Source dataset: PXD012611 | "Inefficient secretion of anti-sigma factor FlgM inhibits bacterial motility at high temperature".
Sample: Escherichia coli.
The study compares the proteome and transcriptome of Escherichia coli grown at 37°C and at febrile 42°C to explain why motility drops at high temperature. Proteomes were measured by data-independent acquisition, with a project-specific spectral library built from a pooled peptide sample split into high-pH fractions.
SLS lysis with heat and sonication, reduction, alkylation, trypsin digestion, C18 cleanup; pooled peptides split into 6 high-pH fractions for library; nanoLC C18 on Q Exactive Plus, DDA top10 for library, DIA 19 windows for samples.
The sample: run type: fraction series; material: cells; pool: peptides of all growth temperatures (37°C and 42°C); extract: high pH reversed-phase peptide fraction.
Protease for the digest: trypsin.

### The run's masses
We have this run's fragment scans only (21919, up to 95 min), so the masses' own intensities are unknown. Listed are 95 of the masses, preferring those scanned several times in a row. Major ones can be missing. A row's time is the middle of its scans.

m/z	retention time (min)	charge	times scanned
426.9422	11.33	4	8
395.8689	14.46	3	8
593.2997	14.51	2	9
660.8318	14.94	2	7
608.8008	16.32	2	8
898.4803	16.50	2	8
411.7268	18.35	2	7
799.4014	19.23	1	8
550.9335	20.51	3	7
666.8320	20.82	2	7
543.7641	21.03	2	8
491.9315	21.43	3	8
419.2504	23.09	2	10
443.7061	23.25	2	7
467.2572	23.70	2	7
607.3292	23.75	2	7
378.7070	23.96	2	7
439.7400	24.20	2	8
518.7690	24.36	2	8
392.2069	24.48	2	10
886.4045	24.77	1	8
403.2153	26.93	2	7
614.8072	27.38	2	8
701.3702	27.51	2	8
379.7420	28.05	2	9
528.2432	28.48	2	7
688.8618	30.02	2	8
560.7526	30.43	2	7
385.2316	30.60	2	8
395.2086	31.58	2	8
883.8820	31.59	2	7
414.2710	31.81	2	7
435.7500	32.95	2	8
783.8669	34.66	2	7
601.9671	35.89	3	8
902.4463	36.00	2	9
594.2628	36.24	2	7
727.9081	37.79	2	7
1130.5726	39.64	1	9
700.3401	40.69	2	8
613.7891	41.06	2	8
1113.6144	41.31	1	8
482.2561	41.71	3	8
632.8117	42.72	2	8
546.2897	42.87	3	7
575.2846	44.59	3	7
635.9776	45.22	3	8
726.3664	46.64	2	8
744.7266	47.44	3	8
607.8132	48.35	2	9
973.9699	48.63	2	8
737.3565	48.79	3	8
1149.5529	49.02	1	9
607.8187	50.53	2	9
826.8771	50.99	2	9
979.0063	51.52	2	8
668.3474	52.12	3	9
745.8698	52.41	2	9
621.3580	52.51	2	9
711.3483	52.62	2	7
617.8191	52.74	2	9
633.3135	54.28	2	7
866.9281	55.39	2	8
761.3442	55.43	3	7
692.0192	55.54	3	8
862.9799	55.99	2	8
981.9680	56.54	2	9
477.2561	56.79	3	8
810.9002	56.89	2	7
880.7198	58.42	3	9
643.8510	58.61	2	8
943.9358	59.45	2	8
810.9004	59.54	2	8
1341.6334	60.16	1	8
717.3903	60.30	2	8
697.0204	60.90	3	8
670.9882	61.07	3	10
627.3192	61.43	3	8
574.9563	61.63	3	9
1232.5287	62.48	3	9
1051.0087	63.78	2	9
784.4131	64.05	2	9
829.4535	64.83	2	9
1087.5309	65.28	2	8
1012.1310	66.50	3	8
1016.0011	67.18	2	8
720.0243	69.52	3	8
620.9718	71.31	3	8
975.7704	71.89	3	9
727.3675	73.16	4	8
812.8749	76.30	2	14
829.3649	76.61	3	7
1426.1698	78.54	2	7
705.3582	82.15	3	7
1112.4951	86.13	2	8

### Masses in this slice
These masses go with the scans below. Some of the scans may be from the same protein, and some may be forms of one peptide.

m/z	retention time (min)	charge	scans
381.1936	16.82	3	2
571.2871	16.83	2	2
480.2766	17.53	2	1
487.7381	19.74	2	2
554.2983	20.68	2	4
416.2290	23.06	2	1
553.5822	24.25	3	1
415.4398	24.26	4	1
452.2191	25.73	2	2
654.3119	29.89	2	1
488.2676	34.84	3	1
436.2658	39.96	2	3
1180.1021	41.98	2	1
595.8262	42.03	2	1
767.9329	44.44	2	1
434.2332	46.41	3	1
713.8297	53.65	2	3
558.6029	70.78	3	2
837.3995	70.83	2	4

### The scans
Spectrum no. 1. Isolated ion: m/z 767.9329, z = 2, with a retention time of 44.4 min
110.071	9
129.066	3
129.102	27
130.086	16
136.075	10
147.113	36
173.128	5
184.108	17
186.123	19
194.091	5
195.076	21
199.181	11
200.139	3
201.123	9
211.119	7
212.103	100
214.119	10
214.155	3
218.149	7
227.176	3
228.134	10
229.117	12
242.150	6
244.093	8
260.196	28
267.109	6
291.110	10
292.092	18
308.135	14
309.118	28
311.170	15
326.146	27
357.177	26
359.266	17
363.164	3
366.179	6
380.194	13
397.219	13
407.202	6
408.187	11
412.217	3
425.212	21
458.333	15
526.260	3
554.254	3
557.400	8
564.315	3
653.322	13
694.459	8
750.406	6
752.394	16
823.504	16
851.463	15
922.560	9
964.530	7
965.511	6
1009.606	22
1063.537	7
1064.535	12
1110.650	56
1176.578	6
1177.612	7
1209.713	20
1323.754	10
Candidate: NPNVTSVEHVVVLK
Match probability: 0.99
Source protein: Acetyl-coenzyme A synthetase (acs, Q8X5T5)
Fragment ions:
110.071	9	immonium H
129.066	3	n/a
129.102	27	y1-H2O
130.086	16	y1-NH3
136.075	10	n/a
147.113	36	y1
173.128	5	internal VT-CO
184.108	17	a2
186.123	19	internal NV-CO
194.091	5	b2-H2O
195.076	21	b2-NH3
199.181	11	n/a
200.139	3	n/a
201.123	9	internal VT
211.119	7	n/a
212.103	100	b2
214.119	10	internal NV
214.155	3	n/a
218.149	7	n/a
227.176	3	n/a
228.134	10	n/a
229.117	12	internal VE
242.150	6	n/a
244.093	8	n/a
260.196	28	y2
267.109	6	internal EH
291.110	10	n/a
292.092	18	n/a
308.135	14	b3-H2O
309.118	28	b3-NH3
311.170	15	internal PNV
326.146	27	b3
357.177	26	n/a
359.266	17	y3
363.164	3	n/a
366.179	6	internal VEH
380.194	13	n/a
397.219	13	a4
407.202	6	b4-H2O
408.187	11	b4-NH3
412.217	3	internal PNVT
425.212	21	b4
458.333	15	y4
526.260	3	b5
554.254	3	n/a
557.400	8	y5
564.315	3	n/a
653.322	13	n/a
694.459	8	y6
750.406	6	n/a
752.394	16	n/a
823.504	16	y7
851.463	15	n/a
922.560	9	y8
964.530	7	n/a
965.511	6	n/a
1009.606	22	y9
1063.537	7	n/a
1064.535	12	n/a
1110.650	56	y10
1176.578	6	n/a
1177.612	7	n/a
1209.713	20	y11
1323.754	10	y12

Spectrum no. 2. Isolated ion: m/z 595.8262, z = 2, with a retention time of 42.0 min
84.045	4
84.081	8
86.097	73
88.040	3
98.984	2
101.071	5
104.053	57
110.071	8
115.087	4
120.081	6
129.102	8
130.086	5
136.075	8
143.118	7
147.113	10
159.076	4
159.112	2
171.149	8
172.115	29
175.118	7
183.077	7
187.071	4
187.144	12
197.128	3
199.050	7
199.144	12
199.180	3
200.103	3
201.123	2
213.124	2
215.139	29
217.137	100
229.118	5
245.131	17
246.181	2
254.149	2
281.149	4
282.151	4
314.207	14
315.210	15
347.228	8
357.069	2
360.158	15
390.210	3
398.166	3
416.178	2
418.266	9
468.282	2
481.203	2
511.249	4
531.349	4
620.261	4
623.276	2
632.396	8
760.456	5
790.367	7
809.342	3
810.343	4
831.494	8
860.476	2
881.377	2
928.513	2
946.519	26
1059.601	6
Candidate: MLDAQTIATVK
Match probability: 0.99
Source protein: Flavohemoprotein (hmp, Q7ABK6)
Fragment ions:
84.045	4	immonium Q-NH3
84.081	8	immonium K-NH3
86.097	73	immonium L/I
88.040	3	immonium D
98.984	2	n/a
101.071	5	immonium Q
104.053	57	immonium M
110.071	8	n/a
115.087	4	n/a
120.081	6	n/a
129.102	8	y1-H2O
130.086	5	y1-NH3
136.075	8	n/a
143.118	7	n/a
147.113	10	y1
159.076	4	internal DA-CO
159.112	2	n/a
171.149	8	n/a
172.115	29	n/a
175.118	7	n/a
183.077	7	n/a
187.071	4	internal DA
187.144	12	internal TI-CO
197.128	3	internal TI-H2O
199.050	7	n/a
199.144	12	n/a
199.180	3	n/a
200.103	3	internal AQ
201.123	2	internal TV
213.124	2	n/a
215.139	29	internal TI
217.137	100	a2
229.118	5	internal LD
245.131	17	b2
246.181	2	y2
254.149	2	n/a
281.149	4	n/a
282.151	4	n/a
314.207	14	n/a
315.210	15	n/a
347.228	8	y3
357.069	2	n/a
360.158	15	b3
390.210	3	n/a
398.166	3	n/a
416.178	2	internal DAQT
418.266	9	y4
468.282	2	n/a
481.203	2	n/a
511.249	4	n/a
531.349	4	y5
620.261	4	n/a
623.276	2	n/a
632.396	8	y6
760.456	5	y7
790.367	7	n/a
809.342	3	n/a
810.343	4	n/a
831.494	8	y8
860.476	2	n/a
881.377	2	n/a
928.513	2	y9-H2O
946.519	26	y9
1059.601	6	y10
Likely interfering peptide: DVHEAAADALGLDDSQR, 3+, precursor 594.95. Ions: 175.118: y1, 390.210: y3, 481.203: b4, 620.261: y5, 623.276: b6, 790.367: y7, 809.342: b8

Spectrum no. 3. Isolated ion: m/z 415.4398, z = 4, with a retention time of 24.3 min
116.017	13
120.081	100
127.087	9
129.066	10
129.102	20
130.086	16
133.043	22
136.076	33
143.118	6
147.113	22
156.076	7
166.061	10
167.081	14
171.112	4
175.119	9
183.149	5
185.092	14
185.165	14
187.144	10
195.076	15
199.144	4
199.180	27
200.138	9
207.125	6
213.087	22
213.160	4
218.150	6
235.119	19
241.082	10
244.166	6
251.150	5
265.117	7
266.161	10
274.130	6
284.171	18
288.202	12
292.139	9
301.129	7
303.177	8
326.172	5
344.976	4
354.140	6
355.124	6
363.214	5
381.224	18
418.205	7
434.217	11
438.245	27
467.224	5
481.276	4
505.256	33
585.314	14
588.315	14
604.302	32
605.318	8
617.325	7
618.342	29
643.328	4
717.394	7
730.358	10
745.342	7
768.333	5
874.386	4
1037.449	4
Candidate: QENIHYEC(+57.02)FGPHK
Match probability: 0.99
Source protein: Flavohemoprotein (hmp, Q7ABK6)
Fragment ions:
116.017	13	n/a
120.081	100	immonium F
127.087	9	n/a
129.066	10	n/a
129.102	20	y1-H2O
130.086	16	y1-NH3
133.043	22	immonium C(cam)
136.076	33	immonium Y
143.118	6	n/a
147.113	22	y1
156.076	7	n/a
166.061	10	n/a
167.081	14	n/a
171.112	4	n/a
175.119	9	n/a
183.149	5	n/a
185.092	14	n/a
185.165	14	n/a
187.144	10	n/a
195.076	15	n/a
199.144	4	n/a
199.180	27	n/a
200.138	9	n/a
207.125	6	n/a
213.087	22	n/a
213.160	4	n/a
218.150	6	n/a
235.119	19	n/a
241.082	10	b2-NH3
244.166	6	n/a
251.150	5	n/a
265.117	7	n/a
266.161	10	y2-H2O
274.130	6	n/a
284.171	18	y2
288.202	12	n/a
292.139	9	internal GPH
301.129	7	n/a
303.177	8	n/a
326.172	5	n/a
344.976	4	n/a
354.140	6	b3-H2O
355.124	6	b3-NH3
363.214	5	y3-H2O
381.224	18	y3
418.205	7	n/a
434.217	11	n/a
438.245	27	y4
467.224	5	b4-H2O
481.276	4	n/a
505.256	33	n/a
585.314	14	y5
588.315	14	n/a
604.302	32	n/a
605.318	8	n/a
617.325	7	n/a
618.342	29	n/a
643.328	4	n/a
717.394	7	n/a
730.358	10	n/a
745.342	7	y6
768.333	5	b6-NH3
874.386	4	y7
1037.449	4	y8

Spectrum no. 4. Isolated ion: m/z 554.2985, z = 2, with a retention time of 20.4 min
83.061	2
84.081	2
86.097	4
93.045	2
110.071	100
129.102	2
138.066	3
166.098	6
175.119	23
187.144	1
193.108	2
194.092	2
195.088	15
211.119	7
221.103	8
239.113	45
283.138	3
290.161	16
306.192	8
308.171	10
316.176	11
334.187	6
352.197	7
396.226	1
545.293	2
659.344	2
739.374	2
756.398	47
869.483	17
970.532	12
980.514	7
Candidate: HTIPANIADR
Match probability: 0.99
Source protein: Acetyl-coenzyme A synthetase (acs, Q8X5T5)
Fragment ions:
83.061	2	n/a
84.081	2	n/a
86.097	4	immonium L/I
93.045	2	n/a
110.071	100	immonium H
129.102	2	n/a
138.066	3	n/a
166.098	6	n/a
175.119	23	y1
187.144	1	n/a
193.108	2	n/a
194.092	2	n/a
195.088	15	n/a
211.119	7	a2
221.103	8	b2-H2O
239.113	45	b2
283.138	3	internal PAN
290.161	16	n/a
306.192	8	n/a
308.171	10	n/a
316.176	11	n/a
334.187	6	b3-H2O
352.197	7	b3
396.226	1	internal IPAN
545.293	2	prec-H2O++
659.344	2	y6
739.374	2	y7-NH3
756.398	47	y7
869.483	17	y8
970.532	12	y9
980.514	7	n/a

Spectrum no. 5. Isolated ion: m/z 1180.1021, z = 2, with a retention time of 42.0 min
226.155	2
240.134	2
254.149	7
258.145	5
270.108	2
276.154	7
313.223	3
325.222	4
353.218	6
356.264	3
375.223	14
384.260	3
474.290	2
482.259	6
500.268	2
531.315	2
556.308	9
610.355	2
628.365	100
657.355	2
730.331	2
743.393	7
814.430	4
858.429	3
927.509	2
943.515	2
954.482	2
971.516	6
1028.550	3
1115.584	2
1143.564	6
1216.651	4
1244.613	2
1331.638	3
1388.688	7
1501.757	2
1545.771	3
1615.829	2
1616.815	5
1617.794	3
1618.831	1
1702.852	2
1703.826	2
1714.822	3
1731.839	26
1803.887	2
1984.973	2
Candidate: KIAAGDTSNLGDTSTLADPGVVEK
Match probability: 0.99
Source protein: Acetyl-coenzyme A synthetase (acs, Q8X5T5)
Fragment ions:
226.155	2	n/a
240.134	2	n/a
254.149	7	internal PGV
258.145	5	y2-H2O
270.108	2	internal DPG
276.154	7	y2
313.223	3	b3
325.222	4	n/a
353.218	6	internal PGVV
356.264	3	a4
375.223	14	y3
384.260	3	b4
474.290	2	y4
482.259	6	internal PGVVE
500.268	2	n/a
531.315	2	y5
556.308	9	b6
610.355	2	y6-H2O
628.365	100	y6
657.355	2	b7
730.331	2	n/a
743.393	7	y7
814.430	4	y8
858.429	3	b9
927.509	2	y9
943.515	2	a10
954.482	2	b10-NH3
971.516	6	b10
1028.550	3	b11
1115.584	2	y11
1143.564	6	b12
1216.651	4	y12
1244.613	2	b13
1331.638	3	b14
1388.688	7	y14
1501.757	2	y15
1545.771	3	b16
1615.829	2	y16
1616.815	5	b17
1617.794	3	n/a
1618.831	1	n/a
1702.852	2	y17
1703.826	2	n/a
1714.822	3	b18-NH3
1731.839	26	b18
1803.887	2	y18
1984.973	2	b21

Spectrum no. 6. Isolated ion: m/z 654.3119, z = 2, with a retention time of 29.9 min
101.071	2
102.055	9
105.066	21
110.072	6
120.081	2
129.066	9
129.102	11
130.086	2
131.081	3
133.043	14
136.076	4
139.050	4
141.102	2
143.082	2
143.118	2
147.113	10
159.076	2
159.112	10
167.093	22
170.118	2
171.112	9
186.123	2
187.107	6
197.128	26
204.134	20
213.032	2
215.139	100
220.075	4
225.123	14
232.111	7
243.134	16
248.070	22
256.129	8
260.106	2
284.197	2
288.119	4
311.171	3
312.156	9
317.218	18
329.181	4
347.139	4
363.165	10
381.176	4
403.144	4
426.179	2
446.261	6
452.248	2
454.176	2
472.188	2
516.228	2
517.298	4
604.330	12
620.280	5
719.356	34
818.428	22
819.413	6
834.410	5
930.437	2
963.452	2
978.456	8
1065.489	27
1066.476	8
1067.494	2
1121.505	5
Candidate: EISC(+57.02)VDSAELGK
Match probability: 0.99
Source protein: Phosphoglucosamine mutase (glmM, P31120)
Fragment ions:
101.071	2	n/a
102.055	9	a1
105.066	21	n/a
110.072	6	n/a
120.081	2	n/a
129.066	9	n/a
129.102	11	y1-H2O
130.086	2	y1-NH3
131.081	3	internal SA-CO
133.043	14	immonium C(cam)
136.076	4	n/a
139.050	4	n/a
141.102	2	n/a
143.082	2	n/a
143.118	2	internal LG-CO
147.113	10	y1
159.076	2	internal SA
159.112	10	n/a
167.093	22	n/a
170.118	2	n/a
171.112	9	internal LG
186.123	2	y2-H2O
187.107	6	y2-NH3
197.128	26	n/a
204.134	20	y2
213.032	2	n/a
215.139	100	a2
220.075	4	internal SC(+57.02)-CO
225.123	14	b2-H2O
232.111	7	internal C(+57.02)V-CO
243.134	16	b2
248.070	22	internal SC(+57.02)
256.129	8	n/a
260.106	2	internal C(+57.02)V
284.197	2	n/a
288.119	4	internal SAE
311.171	3	n/a
312.156	9	b3-H2O
317.218	18	y3
329.181	4	n/a
347.139	4	internal SC(+57.02)V
363.165	10	n/a
381.176	4	n/a
403.144	4	internal DSAE
426.179	2	n/a
446.261	6	y4
452.248	2	n/a
454.176	2	n/a
472.188	2	b4-H2O
516.228	2	n/a
517.298	4	y5
604.330	12	y6
620.280	5	n/a
719.356	34	y7
818.428	22	y8
819.413	6	n/a
834.410	5	n/a
930.437	2	n/a
963.452	2	n/a
978.456	8	y9
1065.489	27	y10
1066.476	8	n/a
1067.494	2	n/a
1121.505	5	n/a

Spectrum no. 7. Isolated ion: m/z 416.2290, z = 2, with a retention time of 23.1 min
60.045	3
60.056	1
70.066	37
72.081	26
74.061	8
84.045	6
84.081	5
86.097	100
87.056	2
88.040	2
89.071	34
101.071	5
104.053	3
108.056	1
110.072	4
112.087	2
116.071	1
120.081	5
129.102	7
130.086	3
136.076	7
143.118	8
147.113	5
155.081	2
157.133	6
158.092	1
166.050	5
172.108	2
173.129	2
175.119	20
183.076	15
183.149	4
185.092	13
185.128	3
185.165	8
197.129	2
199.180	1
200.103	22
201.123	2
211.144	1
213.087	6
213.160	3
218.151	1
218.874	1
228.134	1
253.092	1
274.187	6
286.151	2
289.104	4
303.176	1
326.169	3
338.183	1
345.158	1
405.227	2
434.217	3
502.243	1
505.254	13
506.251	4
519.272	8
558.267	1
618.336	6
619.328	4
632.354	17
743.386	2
Candidate: AQLNMVR
Match probability: 0.99
Source protein: Probable GTP-binding protein EngB (engB, Q8X8H0)
Fragment ions:
60.045	3	n/a
60.056	1	n/a
70.066	37	n/a
72.081	26	immonium V
74.061	8	n/a
84.045	6	immonium Q-NH3
84.081	5	n/a
86.097	100	immonium L/I
87.056	2	immonium N
88.040	2	n/a
89.071	34	n/a
101.071	5	immonium Q
104.053	3	immonium M
108.056	1	n/a
110.072	4	n/a
112.087	2	immonium R-NH3
116.071	1	n/a
120.081	5	n/a
129.102	7	n/a
130.086	3	n/a
136.076	7	n/a
143.118	8	n/a
147.113	5	n/a
155.081	2	n/a
157.133	6	n/a
158.092	1	y1-NH3
166.050	5	n/a
172.108	2	a2
173.129	2	n/a
175.119	20	y1
183.076	15	b2-NH3
183.149	4	n/a
185.092	13	n/a
185.128	3	n/a
185.165	8	n/a
197.129	2	n/a
199.180	1	n/a
200.103	22	b2
201.123	2	n/a
211.144	1	n/a
213.087	6	n/a
213.160	3	n/a
218.151	1	n/a
218.874	1	n/a
228.134	1	internal LN
253.092	1	n/a
274.187	6	y2
286.151	2	n/a
289.104	4	n/a
303.176	1	n/a
326.169	3	n/a
338.183	1	n/a
345.158	1	internal NMV
405.227	2	y3
434.217	3	n/a
502.243	1	y4-NH3
505.254	13	n/a
506.251	4	n/a
519.272	8	y4
558.267	1	b5
618.336	6	n/a
619.328	4	n/a
632.354	17	y5
743.386	2	y6-NH3

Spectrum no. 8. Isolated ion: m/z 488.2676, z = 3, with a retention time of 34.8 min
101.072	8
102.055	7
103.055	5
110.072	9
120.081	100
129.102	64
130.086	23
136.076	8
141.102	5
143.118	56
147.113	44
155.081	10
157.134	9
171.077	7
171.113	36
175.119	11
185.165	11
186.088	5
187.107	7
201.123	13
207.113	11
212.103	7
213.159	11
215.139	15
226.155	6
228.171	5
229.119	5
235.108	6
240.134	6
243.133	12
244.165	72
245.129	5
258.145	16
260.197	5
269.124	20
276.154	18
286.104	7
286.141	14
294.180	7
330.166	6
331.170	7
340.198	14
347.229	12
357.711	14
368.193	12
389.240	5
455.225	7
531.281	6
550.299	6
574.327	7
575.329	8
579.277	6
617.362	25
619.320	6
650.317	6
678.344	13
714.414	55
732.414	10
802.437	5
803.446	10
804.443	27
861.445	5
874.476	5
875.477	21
Candidate: VKN(+0.98)TSFAPGNVSIK
Match probability: 0.95
Source protein: Acetyl-coenzyme A synthetase (acs, Q8X5T5)
Fragment ions:
101.072	8	n/a
102.055	7	n/a
103.055	5	n/a
110.072	9	n/a
120.081	100	immonium F
129.102	64	y1-H2O
130.086	23	y1-NH3
136.076	8	n/a
141.102	5	n/a
143.118	56	n/a
147.113	44	y1
155.081	10	n/a
157.134	9	n/a
171.077	7	n/a
171.113	36	n/a
175.119	11	n/a
185.165	11	n/a
186.088	5	n/a
187.107	7	n/a
201.123	13	n/a
207.113	11	n/a
212.103	7	n/a
213.159	11	n/a
215.139	15	y4-NH3++
226.155	6	n/a
228.171	5	b2
229.119	5	n/a
235.108	6	n/a
240.134	6	n/a
243.133	12	n/a
244.165	72	n/a
245.129	5	n/a
258.145	16	n/a
260.197	5	y2
269.124	20	internal PGN
276.154	18	n/a
286.104	7	n/a
286.141	14	n/a
294.180	7	n/a
330.166	6	n/a
331.170	7	n/a
340.198	14	n/a
347.229	12	y3
357.711	14	y7++
368.193	12	internal PGNV
389.240	5	n/a
455.225	7	internal PGNVS
531.281	6	b5
550.299	6	n/a
574.327	7	n/a
575.329	8	n/a
579.277	6	n/a
617.362	25	y6
619.320	6	n/a
650.317	6	n/a
678.344	13	b6
714.414	55	y7
732.414	10	n/a
802.437	5	n/a
803.446	10	n/a
804.443	27	n/a
861.445	5	n/a
874.476	5	n/a
875.477	21	n/a

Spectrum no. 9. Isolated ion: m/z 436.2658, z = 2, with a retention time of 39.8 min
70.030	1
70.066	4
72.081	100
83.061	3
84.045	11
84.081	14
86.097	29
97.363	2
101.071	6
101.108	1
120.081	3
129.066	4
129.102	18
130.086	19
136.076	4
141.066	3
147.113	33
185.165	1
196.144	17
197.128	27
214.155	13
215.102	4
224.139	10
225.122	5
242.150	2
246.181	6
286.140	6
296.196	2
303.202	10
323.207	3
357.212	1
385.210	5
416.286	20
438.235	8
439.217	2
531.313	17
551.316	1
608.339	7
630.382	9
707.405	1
Candidate: QLVDLGVK
Match probability: 0.99
Source protein: Flavohemoprotein (hmp, Q7ABK6)
Fragment ions:
70.030	1	n/a
70.066	4	n/a
72.081	100	immonium V
83.061	3	n/a
84.045	11	immonium Q-NH3
84.081	14	immonium K-NH3
86.097	29	immonium L/I
97.363	2	n/a
101.071	6	a1
101.108	1	immonium K
120.081	3	n/a
129.066	4	n/a
129.102	18	y1-H2O
130.086	19	y1-NH3
136.076	4	n/a
141.066	3	n/a
147.113	33	y1
185.165	1	n/a
196.144	17	n/a
197.128	27	n/a
214.155	13	a2
215.102	4	internal VD
224.139	10	b2-H2O
225.122	5	b2-NH3
242.150	2	b2
246.181	6	y2
286.140	6	internal DLG
296.196	2	n/a
303.202	10	y3
323.207	3	b3-H2O
357.212	1	n/a
385.210	5	internal VDLG
416.286	20	y4
438.235	8	b4-H2O
439.217	2	b4-NH3
531.313	17	y5
551.316	1	b5-H2O
608.339	7	b6-H2O
630.382	9	y6
707.405	1	b7-H2O

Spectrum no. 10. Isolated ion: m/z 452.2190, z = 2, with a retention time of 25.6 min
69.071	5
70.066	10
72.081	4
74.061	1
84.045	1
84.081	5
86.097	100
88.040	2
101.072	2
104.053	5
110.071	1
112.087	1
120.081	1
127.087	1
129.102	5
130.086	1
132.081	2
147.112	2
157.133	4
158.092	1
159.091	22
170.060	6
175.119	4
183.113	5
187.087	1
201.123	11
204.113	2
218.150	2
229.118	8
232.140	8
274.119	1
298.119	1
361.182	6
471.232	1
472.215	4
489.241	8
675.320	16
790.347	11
Candidate: IDWQEGR
Match probability: 0.99
Source protein: Acetyl-coenzyme A synthetase (acs, Q8X5T5)
Fragment ions:
69.071	5	n/a
70.066	10	n/a
72.081	4	n/a
74.061	1	n/a
84.045	1	immonium E-H2O
84.081	5	n/a
86.097	100	immonium L/I
88.040	2	immonium D
101.072	2	immonium Q
104.053	5	n/a
110.071	1	n/a
112.087	1	immonium R-NH3
120.081	1	n/a
127.087	1	n/a
129.102	5	n/a
130.086	1	n/a
132.081	2	n/a
147.112	2	n/a
157.133	4	n/a
158.092	1	y1-NH3
159.091	22	immonium W
170.060	6	n/a
175.119	4	y1
183.113	5	n/a
187.087	1	n/a
201.123	11	a2
204.113	2	n/a
218.150	2	n/a
229.118	8	b2
232.140	8	y2
274.119	1	n/a
298.119	1	n/a
361.182	6	y3
471.232	1	y4-H2O
472.215	4	y4-NH3
489.241	8	y4
675.320	16	y5
790.347	11	y6

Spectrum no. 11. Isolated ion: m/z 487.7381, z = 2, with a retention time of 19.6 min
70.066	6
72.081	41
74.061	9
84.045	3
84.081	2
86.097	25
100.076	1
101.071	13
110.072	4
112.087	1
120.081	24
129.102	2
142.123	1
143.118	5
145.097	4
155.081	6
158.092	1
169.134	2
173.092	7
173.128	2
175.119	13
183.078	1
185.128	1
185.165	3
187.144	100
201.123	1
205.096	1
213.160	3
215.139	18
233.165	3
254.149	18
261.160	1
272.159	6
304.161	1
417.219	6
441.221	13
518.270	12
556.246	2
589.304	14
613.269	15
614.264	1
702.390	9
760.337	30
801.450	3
Candidate: TLFGDHER
Match probability: 0.99
Source protein: Acetyl-coenzyme A synthetase (acs, Q8X5T5)
Fragment ions:
70.066	6	n/a
72.081	41	n/a
74.061	9	a1
84.045	3	immonium E-H2O
84.081	2	n/a
86.097	25	immonium L/I
100.076	1	n/a
101.071	13	n/a
110.072	4	immonium H
112.087	1	immonium R-NH3
120.081	24	immonium F
129.102	2	n/a
142.123	1	n/a
143.118	5	n/a
145.097	4	n/a
155.081	6	n/a
158.092	1	y1-NH3
169.134	2	n/a
173.092	7	n/a
173.128	2	n/a
175.119	13	y1
183.078	1	n/a
185.128	1	n/a
185.165	3	n/a
187.144	100	a2
201.123	1	n/a
205.096	1	internal FG
213.160	3	n/a
215.139	18	b2
233.165	3	internal LF-CO
254.149	18	n/a
261.160	1	internal LF
272.159	6	n/a
304.161	1	y2
417.219	6	n/a
441.221	13	y3
518.270	12	n/a
556.246	2	y4
589.304	14	n/a
613.269	15	y5
614.264	1	n/a
702.390	9	n/a
760.337	30	y6
801.450	3	n/a
Likely interfering peptide: ATVLATGGAGR, 2+, precursor 487.27. Ions: 173.092: b2, 272.159: b3, 417.219: y5, 518.270: y6, 589.304: y7, 702.390: y8

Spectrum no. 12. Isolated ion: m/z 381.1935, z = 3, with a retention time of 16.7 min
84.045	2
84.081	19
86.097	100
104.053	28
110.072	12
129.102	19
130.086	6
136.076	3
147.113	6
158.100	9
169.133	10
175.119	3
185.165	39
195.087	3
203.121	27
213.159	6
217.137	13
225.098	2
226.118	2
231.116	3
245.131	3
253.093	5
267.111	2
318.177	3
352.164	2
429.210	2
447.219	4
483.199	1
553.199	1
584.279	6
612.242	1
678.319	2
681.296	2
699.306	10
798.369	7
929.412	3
Candidate: VIMVDHEGNK
Match probability: 0.99
Source protein: Phosphoglucosamine mutase (glmM, P31120)
Fragment ions:
84.045	2	immonium E-H2O
84.081	19	immonium K-NH3
86.097	100	immonium L/I
104.053	28	immonium M
110.072	12	immonium H
129.102	19	y1-H2O
130.086	6	y1-NH3
136.076	3	n/a
147.113	6	y1
158.100	9	n/a
169.133	10	n/a
175.119	3	n/a
185.165	39	a2
195.087	3	n/a
203.121	27	internal MV-CO
213.159	6	b2
217.137	13	internal IM-CO
225.098	2	internal DH-CO
226.118	2	n/a
231.116	3	internal MV
245.131	3	internal IM
253.093	5	internal DH
267.111	2	internal HE
318.177	3	y3
352.164	2	internal VDH
429.210	2	y4-H2O
447.219	4	y4
483.199	1	internal MVDH
553.199	1	n/a
584.279	6	y5
612.242	1	n/a
678.319	2	n/a
681.296	2	y6-H2O
699.306	10	y6
798.369	7	y7
929.412	3	y8

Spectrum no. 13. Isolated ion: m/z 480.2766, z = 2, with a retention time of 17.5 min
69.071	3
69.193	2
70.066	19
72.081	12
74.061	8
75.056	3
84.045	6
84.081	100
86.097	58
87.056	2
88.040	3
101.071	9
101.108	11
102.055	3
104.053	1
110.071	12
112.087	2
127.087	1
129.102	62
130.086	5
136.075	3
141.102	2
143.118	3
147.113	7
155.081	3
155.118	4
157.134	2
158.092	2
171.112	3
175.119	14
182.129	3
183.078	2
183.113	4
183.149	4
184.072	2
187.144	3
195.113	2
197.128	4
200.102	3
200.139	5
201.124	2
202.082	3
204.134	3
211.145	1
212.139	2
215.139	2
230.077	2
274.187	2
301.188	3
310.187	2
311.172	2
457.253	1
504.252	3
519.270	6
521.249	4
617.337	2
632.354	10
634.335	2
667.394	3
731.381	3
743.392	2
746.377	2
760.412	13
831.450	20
Against scan 7, this peptide measures about 128.10 Da heavier. The peaks in common include scan 7's y1, y2, y4 and y5.
Candidate: KAQLNMVR
Match probability: 0.99
Source protein: Probable GTP-binding protein EngB (engB, Q8X8H0)
Fragment ions:
69.071	3	n/a
69.193	2	n/a
70.066	19	n/a
72.081	12	immonium V
74.061	8	n/a
75.056	3	n/a
84.045	6	immonium Q-NH3
84.081	100	immonium K-NH3
86.097	58	immonium L/I
87.056	2	immonium N
88.040	3	n/a
101.071	9	immonium Q
101.108	11	a1
102.055	3	n/a
104.053	1	immonium M
110.071	12	n/a
112.087	2	immonium R-NH3
127.087	1	n/a
129.102	62	n/a
130.086	5	n/a
136.075	3	n/a
141.102	2	n/a
143.118	3	n/a
147.113	7	n/a
155.081	3	n/a
155.118	4	n/a
157.134	2	n/a
158.092	2	y1-NH3
171.112	3	n/a
175.119	14	y1
182.129	3	b2-H2O
183.078	2	n/a
183.113	4	b2-NH3
183.149	4	n/a
184.072	2	n/a
187.144	3	n/a
195.113	2	n/a
197.128	4	n/a
200.102	3	n/a
200.139	5	b2
201.124	2	n/a
202.082	3	n/a
204.134	3	n/a
211.145	1	n/a
212.139	2	b4-H2O++
215.139	2	n/a
230.077	2	n/a
274.187	2	y2
301.188	3	n/a
310.187	2	b3-H2O
311.172	2	b3-NH3
457.253	1	n/a
504.252	3	n/a
519.270	6	y4
521.249	4	n/a
617.337	2	n/a
632.354	10	y5
634.335	2	n/a
667.394	3	n/a
731.381	3	n/a
743.392	2	y6-NH3
746.377	2	n/a
760.412	13	y6
831.450	20	y7

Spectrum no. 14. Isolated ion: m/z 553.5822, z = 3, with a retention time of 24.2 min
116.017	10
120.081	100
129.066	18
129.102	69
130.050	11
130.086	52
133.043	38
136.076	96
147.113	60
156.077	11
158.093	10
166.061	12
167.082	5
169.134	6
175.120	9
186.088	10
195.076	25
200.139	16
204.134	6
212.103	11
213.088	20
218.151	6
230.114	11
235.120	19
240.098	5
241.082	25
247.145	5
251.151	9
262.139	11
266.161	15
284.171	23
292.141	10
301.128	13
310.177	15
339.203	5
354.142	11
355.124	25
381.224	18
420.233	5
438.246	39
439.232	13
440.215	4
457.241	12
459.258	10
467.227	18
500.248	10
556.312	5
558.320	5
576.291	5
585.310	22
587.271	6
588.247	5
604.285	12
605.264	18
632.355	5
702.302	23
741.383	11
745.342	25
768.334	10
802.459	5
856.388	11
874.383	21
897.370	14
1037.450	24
Same neutral mass as scan 3, in a different charge state and at about the same time. Recurring here: scan 3's y1, y2, y3, y4, y5, y6, y7 and y8.
Candidate: QENIHYEC(+57.02)FGPHK
Match probability: 0.99
Source protein: Flavohemoprotein (hmp, Q7ABK6)
Fragment ions:
116.017	10	n/a
120.081	100	immonium F
129.066	18	n/a
129.102	69	y1-H2O
130.050	11	n/a
130.086	52	y1-NH3
133.043	38	immonium C(cam)
136.076	96	immonium Y
147.113	60	y1
156.077	11	n/a
158.093	10	n/a
166.061	12	n/a
167.082	5	n/a
169.134	6	n/a
175.120	9	n/a
186.088	10	n/a
195.076	25	n/a
200.139	16	n/a
204.134	6	n/a
212.103	11	n/a
213.088	20	n/a
218.151	6	n/a
230.114	11	a2
235.120	19	internal PH
240.098	5	b2-H2O
241.082	25	b2-NH3
247.145	5	n/a
251.151	9	internal IH
262.139	11	n/a
266.161	15	y2-H2O
284.171	23	y2
292.141	10	internal GPH
301.128	13	internal HY
310.177	15	n/a
339.203	5	n/a
354.142	11	b3-H2O
355.124	25	b3-NH3
381.224	18	y3
420.233	5	y4-H2O
438.246	39	y4
439.232	13	n/a
440.215	4	n/a
457.241	12	n/a
459.258	10	n/a
467.227	18	b4-H2O
500.248	10	n/a
556.312	5	n/a
558.320	5	n/a
576.291	5	n/a
585.310	22	y5
587.271	6	n/a
588.247	5	n/a
604.285	12	b5-H2O
605.264	18	b5-NH3
632.355	5	n/a
702.302	23	n/a
741.383	11	n/a
745.342	25	y6
768.334	10	b6-NH3
802.459	5	n/a
856.388	11	n/a
874.383	21	y7
897.370	14	b7-NH3
1037.450	24	y8

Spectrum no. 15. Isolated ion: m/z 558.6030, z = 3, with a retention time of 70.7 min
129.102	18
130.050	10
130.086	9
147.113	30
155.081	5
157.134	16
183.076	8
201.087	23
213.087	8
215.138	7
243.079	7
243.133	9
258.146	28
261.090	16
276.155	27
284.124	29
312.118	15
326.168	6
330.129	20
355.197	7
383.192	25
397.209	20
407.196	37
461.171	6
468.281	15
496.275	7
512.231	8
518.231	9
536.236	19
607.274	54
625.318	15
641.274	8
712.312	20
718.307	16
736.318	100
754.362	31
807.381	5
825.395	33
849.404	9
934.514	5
Candidate: LPDAVEEAIEAEMEK
Match probability: 0.99
Source protein: Phosphoglucosamine mutase (glmM, P31120)
Fragment ions:
129.102	18	y1-H2O
130.050	10	n/a
130.086	9	y1-NH3
147.113	30	y1
155.081	5	n/a
157.134	16	n/a
183.076	8	internal EA-H2O
201.087	23	internal EA
213.087	8	internal PD
215.138	7	internal IE-CO
243.079	7	internal EM-H2O
243.133	9	internal IE
258.146	28	y2-H2O
261.090	16	internal EM
276.155	27	y2
284.124	29	internal PDA
312.118	15	internal EEA-H2O
326.168	6	b3
330.129	20	internal EEA
355.197	7	n/a
383.192	25	internal PDAV
397.209	20	b4
407.196	37	y3
461.171	6	internal EAEM
468.281	15	a5
496.275	7	b5
512.231	8	internal PDAVE
518.231	9	y4-H2O
536.236	19	y4
607.274	54	y5
625.318	15	b6
641.274	8	internal PDAVEE
712.312	20	n/a
718.307	16	y6-H2O
736.318	100	y6
754.362	31	b7
807.381	5	b8-H2O
825.395	33	b8
849.404	9	y7
934.514	5	n/a

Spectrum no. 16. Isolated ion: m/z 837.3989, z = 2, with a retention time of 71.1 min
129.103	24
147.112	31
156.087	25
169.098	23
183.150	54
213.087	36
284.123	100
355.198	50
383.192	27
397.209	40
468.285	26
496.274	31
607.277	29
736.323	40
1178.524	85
Same neutral mass as scan 15, at another charge and at about the same time. Shared peaks include scan 15's b4, b5, y1, y5 and y6.
Candidate: LPDAVEEAIEAEMEK
Match probability: 0.90
Source protein: Phosphoglucosamine mutase (glmM, P31120)
Fragment ions:
129.103	24	y1-H2O
147.112	31	y1
156.087	25	n/a
169.098	23	n/a
183.150	54	a2
213.087	36	internal PD
284.123	100	internal PDA
355.198	50	n/a
383.192	27	internal PDAV
397.209	40	b4
468.285	26	a5
496.274	31	b5
607.277	29	y5
736.323	40	y6
1178.524	85	y10

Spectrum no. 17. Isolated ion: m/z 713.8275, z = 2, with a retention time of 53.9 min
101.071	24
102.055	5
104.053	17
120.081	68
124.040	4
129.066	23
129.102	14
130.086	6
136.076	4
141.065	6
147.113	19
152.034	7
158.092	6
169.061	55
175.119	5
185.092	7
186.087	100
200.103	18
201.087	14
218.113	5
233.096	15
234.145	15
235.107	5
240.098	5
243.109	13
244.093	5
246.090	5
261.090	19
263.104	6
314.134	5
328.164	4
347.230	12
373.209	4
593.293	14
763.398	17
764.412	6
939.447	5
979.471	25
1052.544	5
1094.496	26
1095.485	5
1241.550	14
Candidate: GQFDSEGLMDLSK
Match probability: 0.99
Source protein: Flavohemoprotein (hmp, Q7ABK6)
Fragment ions:
101.071	24	immonium Q
102.055	5	immonium E
104.053	17	immonium M
120.081	68	immonium F
124.040	4	n/a
129.066	23	n/a
129.102	14	y1-H2O
130.086	6	y1-NH3
136.076	4	n/a
141.065	6	n/a
147.113	19	y1
152.034	7	n/a
158.092	6	a2
169.061	55	b2-NH3
175.119	5	n/a
185.092	7	n/a
186.087	100	b2
200.103	18	n/a
201.087	14	n/a
218.113	5	n/a
233.096	15	n/a
234.145	15	y2
235.107	5	internal FD-CO
240.098	5	n/a
243.109	13	n/a
244.093	5	n/a
246.090	5	n/a
261.090	19	n/a
263.104	6	internal FD
314.134	5	n/a
328.164	4	n/a
347.230	12	y3
373.209	4	n/a
593.293	14	y5
763.398	17	y7
764.412	6	n/a
939.447	5	n/a
979.471	25	y9
1052.544	5	n/a
1094.496	26	y10
1095.485	5	n/a
1241.550	14	y11

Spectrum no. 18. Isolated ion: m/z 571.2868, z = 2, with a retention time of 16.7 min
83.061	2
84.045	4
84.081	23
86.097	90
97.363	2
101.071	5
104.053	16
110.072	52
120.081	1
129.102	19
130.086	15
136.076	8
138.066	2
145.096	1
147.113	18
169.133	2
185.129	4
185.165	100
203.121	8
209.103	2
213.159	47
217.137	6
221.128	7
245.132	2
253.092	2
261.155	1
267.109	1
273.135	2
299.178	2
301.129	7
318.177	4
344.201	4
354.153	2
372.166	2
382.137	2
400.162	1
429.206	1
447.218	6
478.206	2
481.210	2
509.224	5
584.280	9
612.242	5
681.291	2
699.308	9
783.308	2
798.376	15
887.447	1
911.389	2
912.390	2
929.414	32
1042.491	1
The same neutral mass as scan 12, at another charge and at about the same time. Shared peaks include scan 12's b2, y1, y3, y4, y5, y6, y7 and y8.
Candidate: VIMVDHEGNK
Match probability: 0.99
Source protein: Phosphoglucosamine mutase (glmM, P31120)
Fragment ions:
83.061	2	n/a
84.045	4	immonium E-H2O
84.081	23	immonium K-NH3
86.097	90	immonium L/I
97.363	2	n/a
101.071	5	n/a
104.053	16	immonium M
110.072	52	immonium H
120.081	1	n/a
129.102	19	y1-H2O
130.086	15	y1-NH3
136.076	8	n/a
138.066	2	n/a
145.096	1	n/a
147.113	18	y1
169.133	2	n/a
185.129	4	n/a
185.165	100	a2
203.121	8	n/a
209.103	2	n/a
213.159	47	b2
217.137	6	internal IM-CO
221.128	7	n/a
245.132	2	internal IM
253.092	2	internal DH
261.155	1	y2
267.109	1	internal HE
273.135	2	n/a
299.178	2	n/a
301.129	7	n/a
318.177	4	y3
344.201	4	b3
354.153	2	n/a
372.166	2	n/a
382.137	2	internal DHE
400.162	1	n/a
429.206	1	y4-H2O
447.218	6	y4
478.206	2	n/a
481.210	2	n/a
509.224	5	n/a
584.280	9	y5
612.242	5	n/a
681.291	2	y6-H2O
699.308	9	y6
783.308	2	n/a
798.376	15	y7
887.447	1	n/a
911.389	2	y8-H2O
912.390	2	y8-NH3
929.414	32	y8
1042.491	1	y9

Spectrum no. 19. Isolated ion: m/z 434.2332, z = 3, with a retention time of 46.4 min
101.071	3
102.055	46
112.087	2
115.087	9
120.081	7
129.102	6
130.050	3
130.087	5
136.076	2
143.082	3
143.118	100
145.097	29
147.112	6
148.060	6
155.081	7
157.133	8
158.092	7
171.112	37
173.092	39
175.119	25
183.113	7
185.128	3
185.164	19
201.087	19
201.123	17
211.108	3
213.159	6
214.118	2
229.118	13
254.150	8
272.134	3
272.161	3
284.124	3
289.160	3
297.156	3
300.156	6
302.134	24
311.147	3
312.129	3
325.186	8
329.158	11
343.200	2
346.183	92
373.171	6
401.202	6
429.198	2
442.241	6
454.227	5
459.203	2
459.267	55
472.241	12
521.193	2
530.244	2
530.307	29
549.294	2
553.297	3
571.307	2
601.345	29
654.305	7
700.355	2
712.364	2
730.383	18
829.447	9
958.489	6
Candidate: AVTAEVEAALGNR
Match probability: 0.99
Source protein: Phosphoglucosamine mutase (glmM, P31120)
Fragment ions:
101.071	3	n/a
102.055	46	immonium E
112.087	2	immonium R-NH3
115.087	9	internal AA-CO
120.081	7	n/a
129.102	6	n/a
130.050	3	n/a
130.087	5	n/a
136.076	2	n/a
143.082	3	internal AA
143.118	100	a2
145.097	29	internal TA-CO
147.112	6	n/a
148.060	6	n/a
155.081	7	internal TA-H2O
157.133	8	internal AL-CO
158.092	7	y1-NH3
171.112	37	b2
173.092	39	internal TA
175.119	25	y1
183.113	7	internal VT-H2O
185.128	3	internal AL
185.164	19	n/a
201.087	19	internal AE
201.123	17	internal VT
211.108	3	internal EV-H2O
213.159	6	n/a
214.118	2	n/a
229.118	13	internal EV
254.150	8	b3-H2O
272.134	3	y2-NH3
272.161	3	b3
284.124	3	internal TAE-H2O
289.160	3	y2
297.156	3	n/a
300.156	6	internal AEV
302.134	24	internal TAE
311.147	3	n/a
312.129	3	n/a
325.186	8	b4-H2O
329.158	11	y3-NH3
343.200	2	b4
346.183	92	y3
373.171	6	n/a
401.202	6	internal VTAE
429.198	2	internal AEVE
442.241	6	y4-NH3
454.227	5	b5-H2O
459.203	2	n/a
459.267	55	y4
472.241	12	b5
521.193	2	n/a
530.244	2	n/a
530.307	29	y5
549.294	2	n/a
553.297	3	b6-H2O
571.307	2	b6
601.345	29	y6
654.305	7	n/a
700.355	2	b7
712.364	2	y7-H2O
730.383	18	y7
829.447	9	y8
958.489	6	y9

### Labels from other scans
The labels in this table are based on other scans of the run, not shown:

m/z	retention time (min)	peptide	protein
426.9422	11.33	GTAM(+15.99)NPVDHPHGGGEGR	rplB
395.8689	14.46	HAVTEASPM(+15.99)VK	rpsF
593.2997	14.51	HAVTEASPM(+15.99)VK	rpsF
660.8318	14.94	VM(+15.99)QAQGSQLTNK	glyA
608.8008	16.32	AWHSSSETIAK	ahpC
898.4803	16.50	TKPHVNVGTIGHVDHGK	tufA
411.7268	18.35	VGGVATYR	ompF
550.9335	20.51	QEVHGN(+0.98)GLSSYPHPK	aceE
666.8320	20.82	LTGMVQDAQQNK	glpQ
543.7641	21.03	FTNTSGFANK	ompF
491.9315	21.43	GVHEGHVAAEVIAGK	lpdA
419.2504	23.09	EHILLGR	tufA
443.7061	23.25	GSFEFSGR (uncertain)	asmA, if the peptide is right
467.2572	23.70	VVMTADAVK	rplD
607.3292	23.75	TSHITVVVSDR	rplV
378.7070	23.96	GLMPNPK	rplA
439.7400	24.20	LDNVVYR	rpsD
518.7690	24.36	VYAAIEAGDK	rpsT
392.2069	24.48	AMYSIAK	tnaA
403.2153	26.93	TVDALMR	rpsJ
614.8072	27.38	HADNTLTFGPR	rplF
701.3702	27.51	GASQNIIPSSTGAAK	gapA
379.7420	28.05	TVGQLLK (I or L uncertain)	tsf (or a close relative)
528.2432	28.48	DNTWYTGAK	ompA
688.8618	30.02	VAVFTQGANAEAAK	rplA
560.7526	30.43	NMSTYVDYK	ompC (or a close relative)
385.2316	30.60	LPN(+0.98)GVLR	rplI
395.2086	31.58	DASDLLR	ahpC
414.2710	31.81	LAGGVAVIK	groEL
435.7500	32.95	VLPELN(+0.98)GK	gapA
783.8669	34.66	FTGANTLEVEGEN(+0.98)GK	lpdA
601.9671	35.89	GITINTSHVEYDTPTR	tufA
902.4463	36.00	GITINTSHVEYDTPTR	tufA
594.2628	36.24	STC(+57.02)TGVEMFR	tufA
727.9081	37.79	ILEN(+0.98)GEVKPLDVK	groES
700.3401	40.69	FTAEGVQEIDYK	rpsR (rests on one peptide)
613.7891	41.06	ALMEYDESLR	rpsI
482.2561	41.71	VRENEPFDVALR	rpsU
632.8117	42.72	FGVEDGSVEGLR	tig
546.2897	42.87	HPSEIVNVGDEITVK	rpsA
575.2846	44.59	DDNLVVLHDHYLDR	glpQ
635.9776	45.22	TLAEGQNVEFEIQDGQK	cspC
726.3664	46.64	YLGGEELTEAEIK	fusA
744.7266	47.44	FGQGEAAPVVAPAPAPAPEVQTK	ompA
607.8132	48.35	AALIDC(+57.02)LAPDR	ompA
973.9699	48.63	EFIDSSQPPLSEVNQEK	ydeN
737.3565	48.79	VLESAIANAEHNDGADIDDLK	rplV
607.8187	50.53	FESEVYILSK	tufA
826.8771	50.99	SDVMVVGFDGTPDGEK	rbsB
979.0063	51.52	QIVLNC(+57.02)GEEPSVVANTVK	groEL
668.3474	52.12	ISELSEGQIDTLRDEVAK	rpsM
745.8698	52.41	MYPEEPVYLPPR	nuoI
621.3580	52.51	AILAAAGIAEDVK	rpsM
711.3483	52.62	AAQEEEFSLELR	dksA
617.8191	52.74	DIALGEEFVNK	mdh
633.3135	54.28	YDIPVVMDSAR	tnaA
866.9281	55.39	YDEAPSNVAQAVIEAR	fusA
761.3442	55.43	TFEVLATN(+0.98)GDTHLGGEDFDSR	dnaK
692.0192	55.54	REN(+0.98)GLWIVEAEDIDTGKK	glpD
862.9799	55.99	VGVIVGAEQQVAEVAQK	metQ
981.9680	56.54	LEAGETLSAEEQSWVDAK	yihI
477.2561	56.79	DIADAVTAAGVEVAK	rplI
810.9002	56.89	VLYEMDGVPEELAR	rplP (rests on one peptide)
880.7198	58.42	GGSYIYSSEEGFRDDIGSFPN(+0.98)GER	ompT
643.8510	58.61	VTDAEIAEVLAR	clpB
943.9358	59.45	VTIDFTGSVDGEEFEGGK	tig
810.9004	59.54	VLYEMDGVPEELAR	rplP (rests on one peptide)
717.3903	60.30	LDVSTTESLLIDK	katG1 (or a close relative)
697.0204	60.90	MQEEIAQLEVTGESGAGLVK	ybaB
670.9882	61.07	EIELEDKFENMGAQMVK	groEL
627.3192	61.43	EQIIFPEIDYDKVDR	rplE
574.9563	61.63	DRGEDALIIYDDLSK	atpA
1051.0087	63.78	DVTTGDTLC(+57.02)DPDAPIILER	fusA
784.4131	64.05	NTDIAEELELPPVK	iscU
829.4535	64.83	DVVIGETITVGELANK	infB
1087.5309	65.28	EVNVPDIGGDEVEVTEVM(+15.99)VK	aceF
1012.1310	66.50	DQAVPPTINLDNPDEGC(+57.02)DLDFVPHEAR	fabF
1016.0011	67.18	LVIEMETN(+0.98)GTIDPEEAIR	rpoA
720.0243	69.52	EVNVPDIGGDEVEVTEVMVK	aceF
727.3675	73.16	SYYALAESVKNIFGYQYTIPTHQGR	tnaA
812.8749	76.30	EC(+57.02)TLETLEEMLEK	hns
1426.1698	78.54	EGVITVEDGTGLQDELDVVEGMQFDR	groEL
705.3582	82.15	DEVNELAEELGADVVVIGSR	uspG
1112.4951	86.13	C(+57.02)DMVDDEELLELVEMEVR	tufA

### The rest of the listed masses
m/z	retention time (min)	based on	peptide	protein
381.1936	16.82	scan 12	VIMVDHEGNK	glmM
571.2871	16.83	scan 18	VIMVDHEGNK	glmM
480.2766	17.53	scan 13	KAQLNMVR	engB
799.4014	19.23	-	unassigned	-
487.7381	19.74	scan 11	TLFGDHER	acs
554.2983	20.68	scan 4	HTIPANIADR	acs
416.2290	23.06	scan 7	AQLNMVR	engB
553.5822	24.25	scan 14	QENIHYEC(+57.02)FGPHK	hmp
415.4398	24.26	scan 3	QENIHYEC(+57.02)FGPHK	hmp
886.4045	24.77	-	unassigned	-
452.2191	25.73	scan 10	IDWQEGR	acs
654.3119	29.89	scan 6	EISC(+57.02)VDSAELGK	glmM
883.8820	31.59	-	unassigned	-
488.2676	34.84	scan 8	VKN(+0.98)TSFAPGNVSIK	acs
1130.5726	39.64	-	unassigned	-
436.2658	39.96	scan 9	QLVDLGVK	hmp
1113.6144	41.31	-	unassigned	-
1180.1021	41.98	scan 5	KIAAGDTSNLGDTSTLADPGVVEK	acs
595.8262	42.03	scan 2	MLDAQTIATVK	hmp
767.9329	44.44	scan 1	NPNVTSVEHVVVLK	acs
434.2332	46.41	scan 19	AVTAEVEAALGNR	glmM
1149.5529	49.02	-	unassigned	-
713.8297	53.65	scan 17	GQFDSEGLMDLSK	hmp
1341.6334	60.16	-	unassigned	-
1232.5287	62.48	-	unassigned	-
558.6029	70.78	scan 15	LPDAVEEAIEAEMEK	glmM
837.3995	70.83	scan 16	LPDAVEEAIEAEMEK	glmM
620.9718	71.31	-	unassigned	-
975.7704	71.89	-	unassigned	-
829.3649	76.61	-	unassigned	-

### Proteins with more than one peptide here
- Scans 1, 4, 5, 8, 10 and 11: 6 peptides of Acetyl-coenzyme A synthetase (acs, Q8X5T5). These scans cover residues 7-16, 55-68, 208-221, 227-233, 476-483 and 617-640 of its 652 residues.
- Scans 2, 3, 9, 14 and 17: 4 peptides of Flavohemoprotein (hmp, Q7ABK6). These scans cover residues 1-11, 335-347 and 374-394 of its 396 residues.
- Scans 6, 12, 15, 16, 18 and 19: 4 peptides of Phosphoglucosamine mutase (glmM, P31120). These scans cover residues 121-147, 247-256 and 393-405 of its 445 residues.
- Scans 7 and 13: 2 peptides of Probable GTP-binding protein EngB (engB, Q8X8H0). These scans cover residues 156-163 of its 210 residues.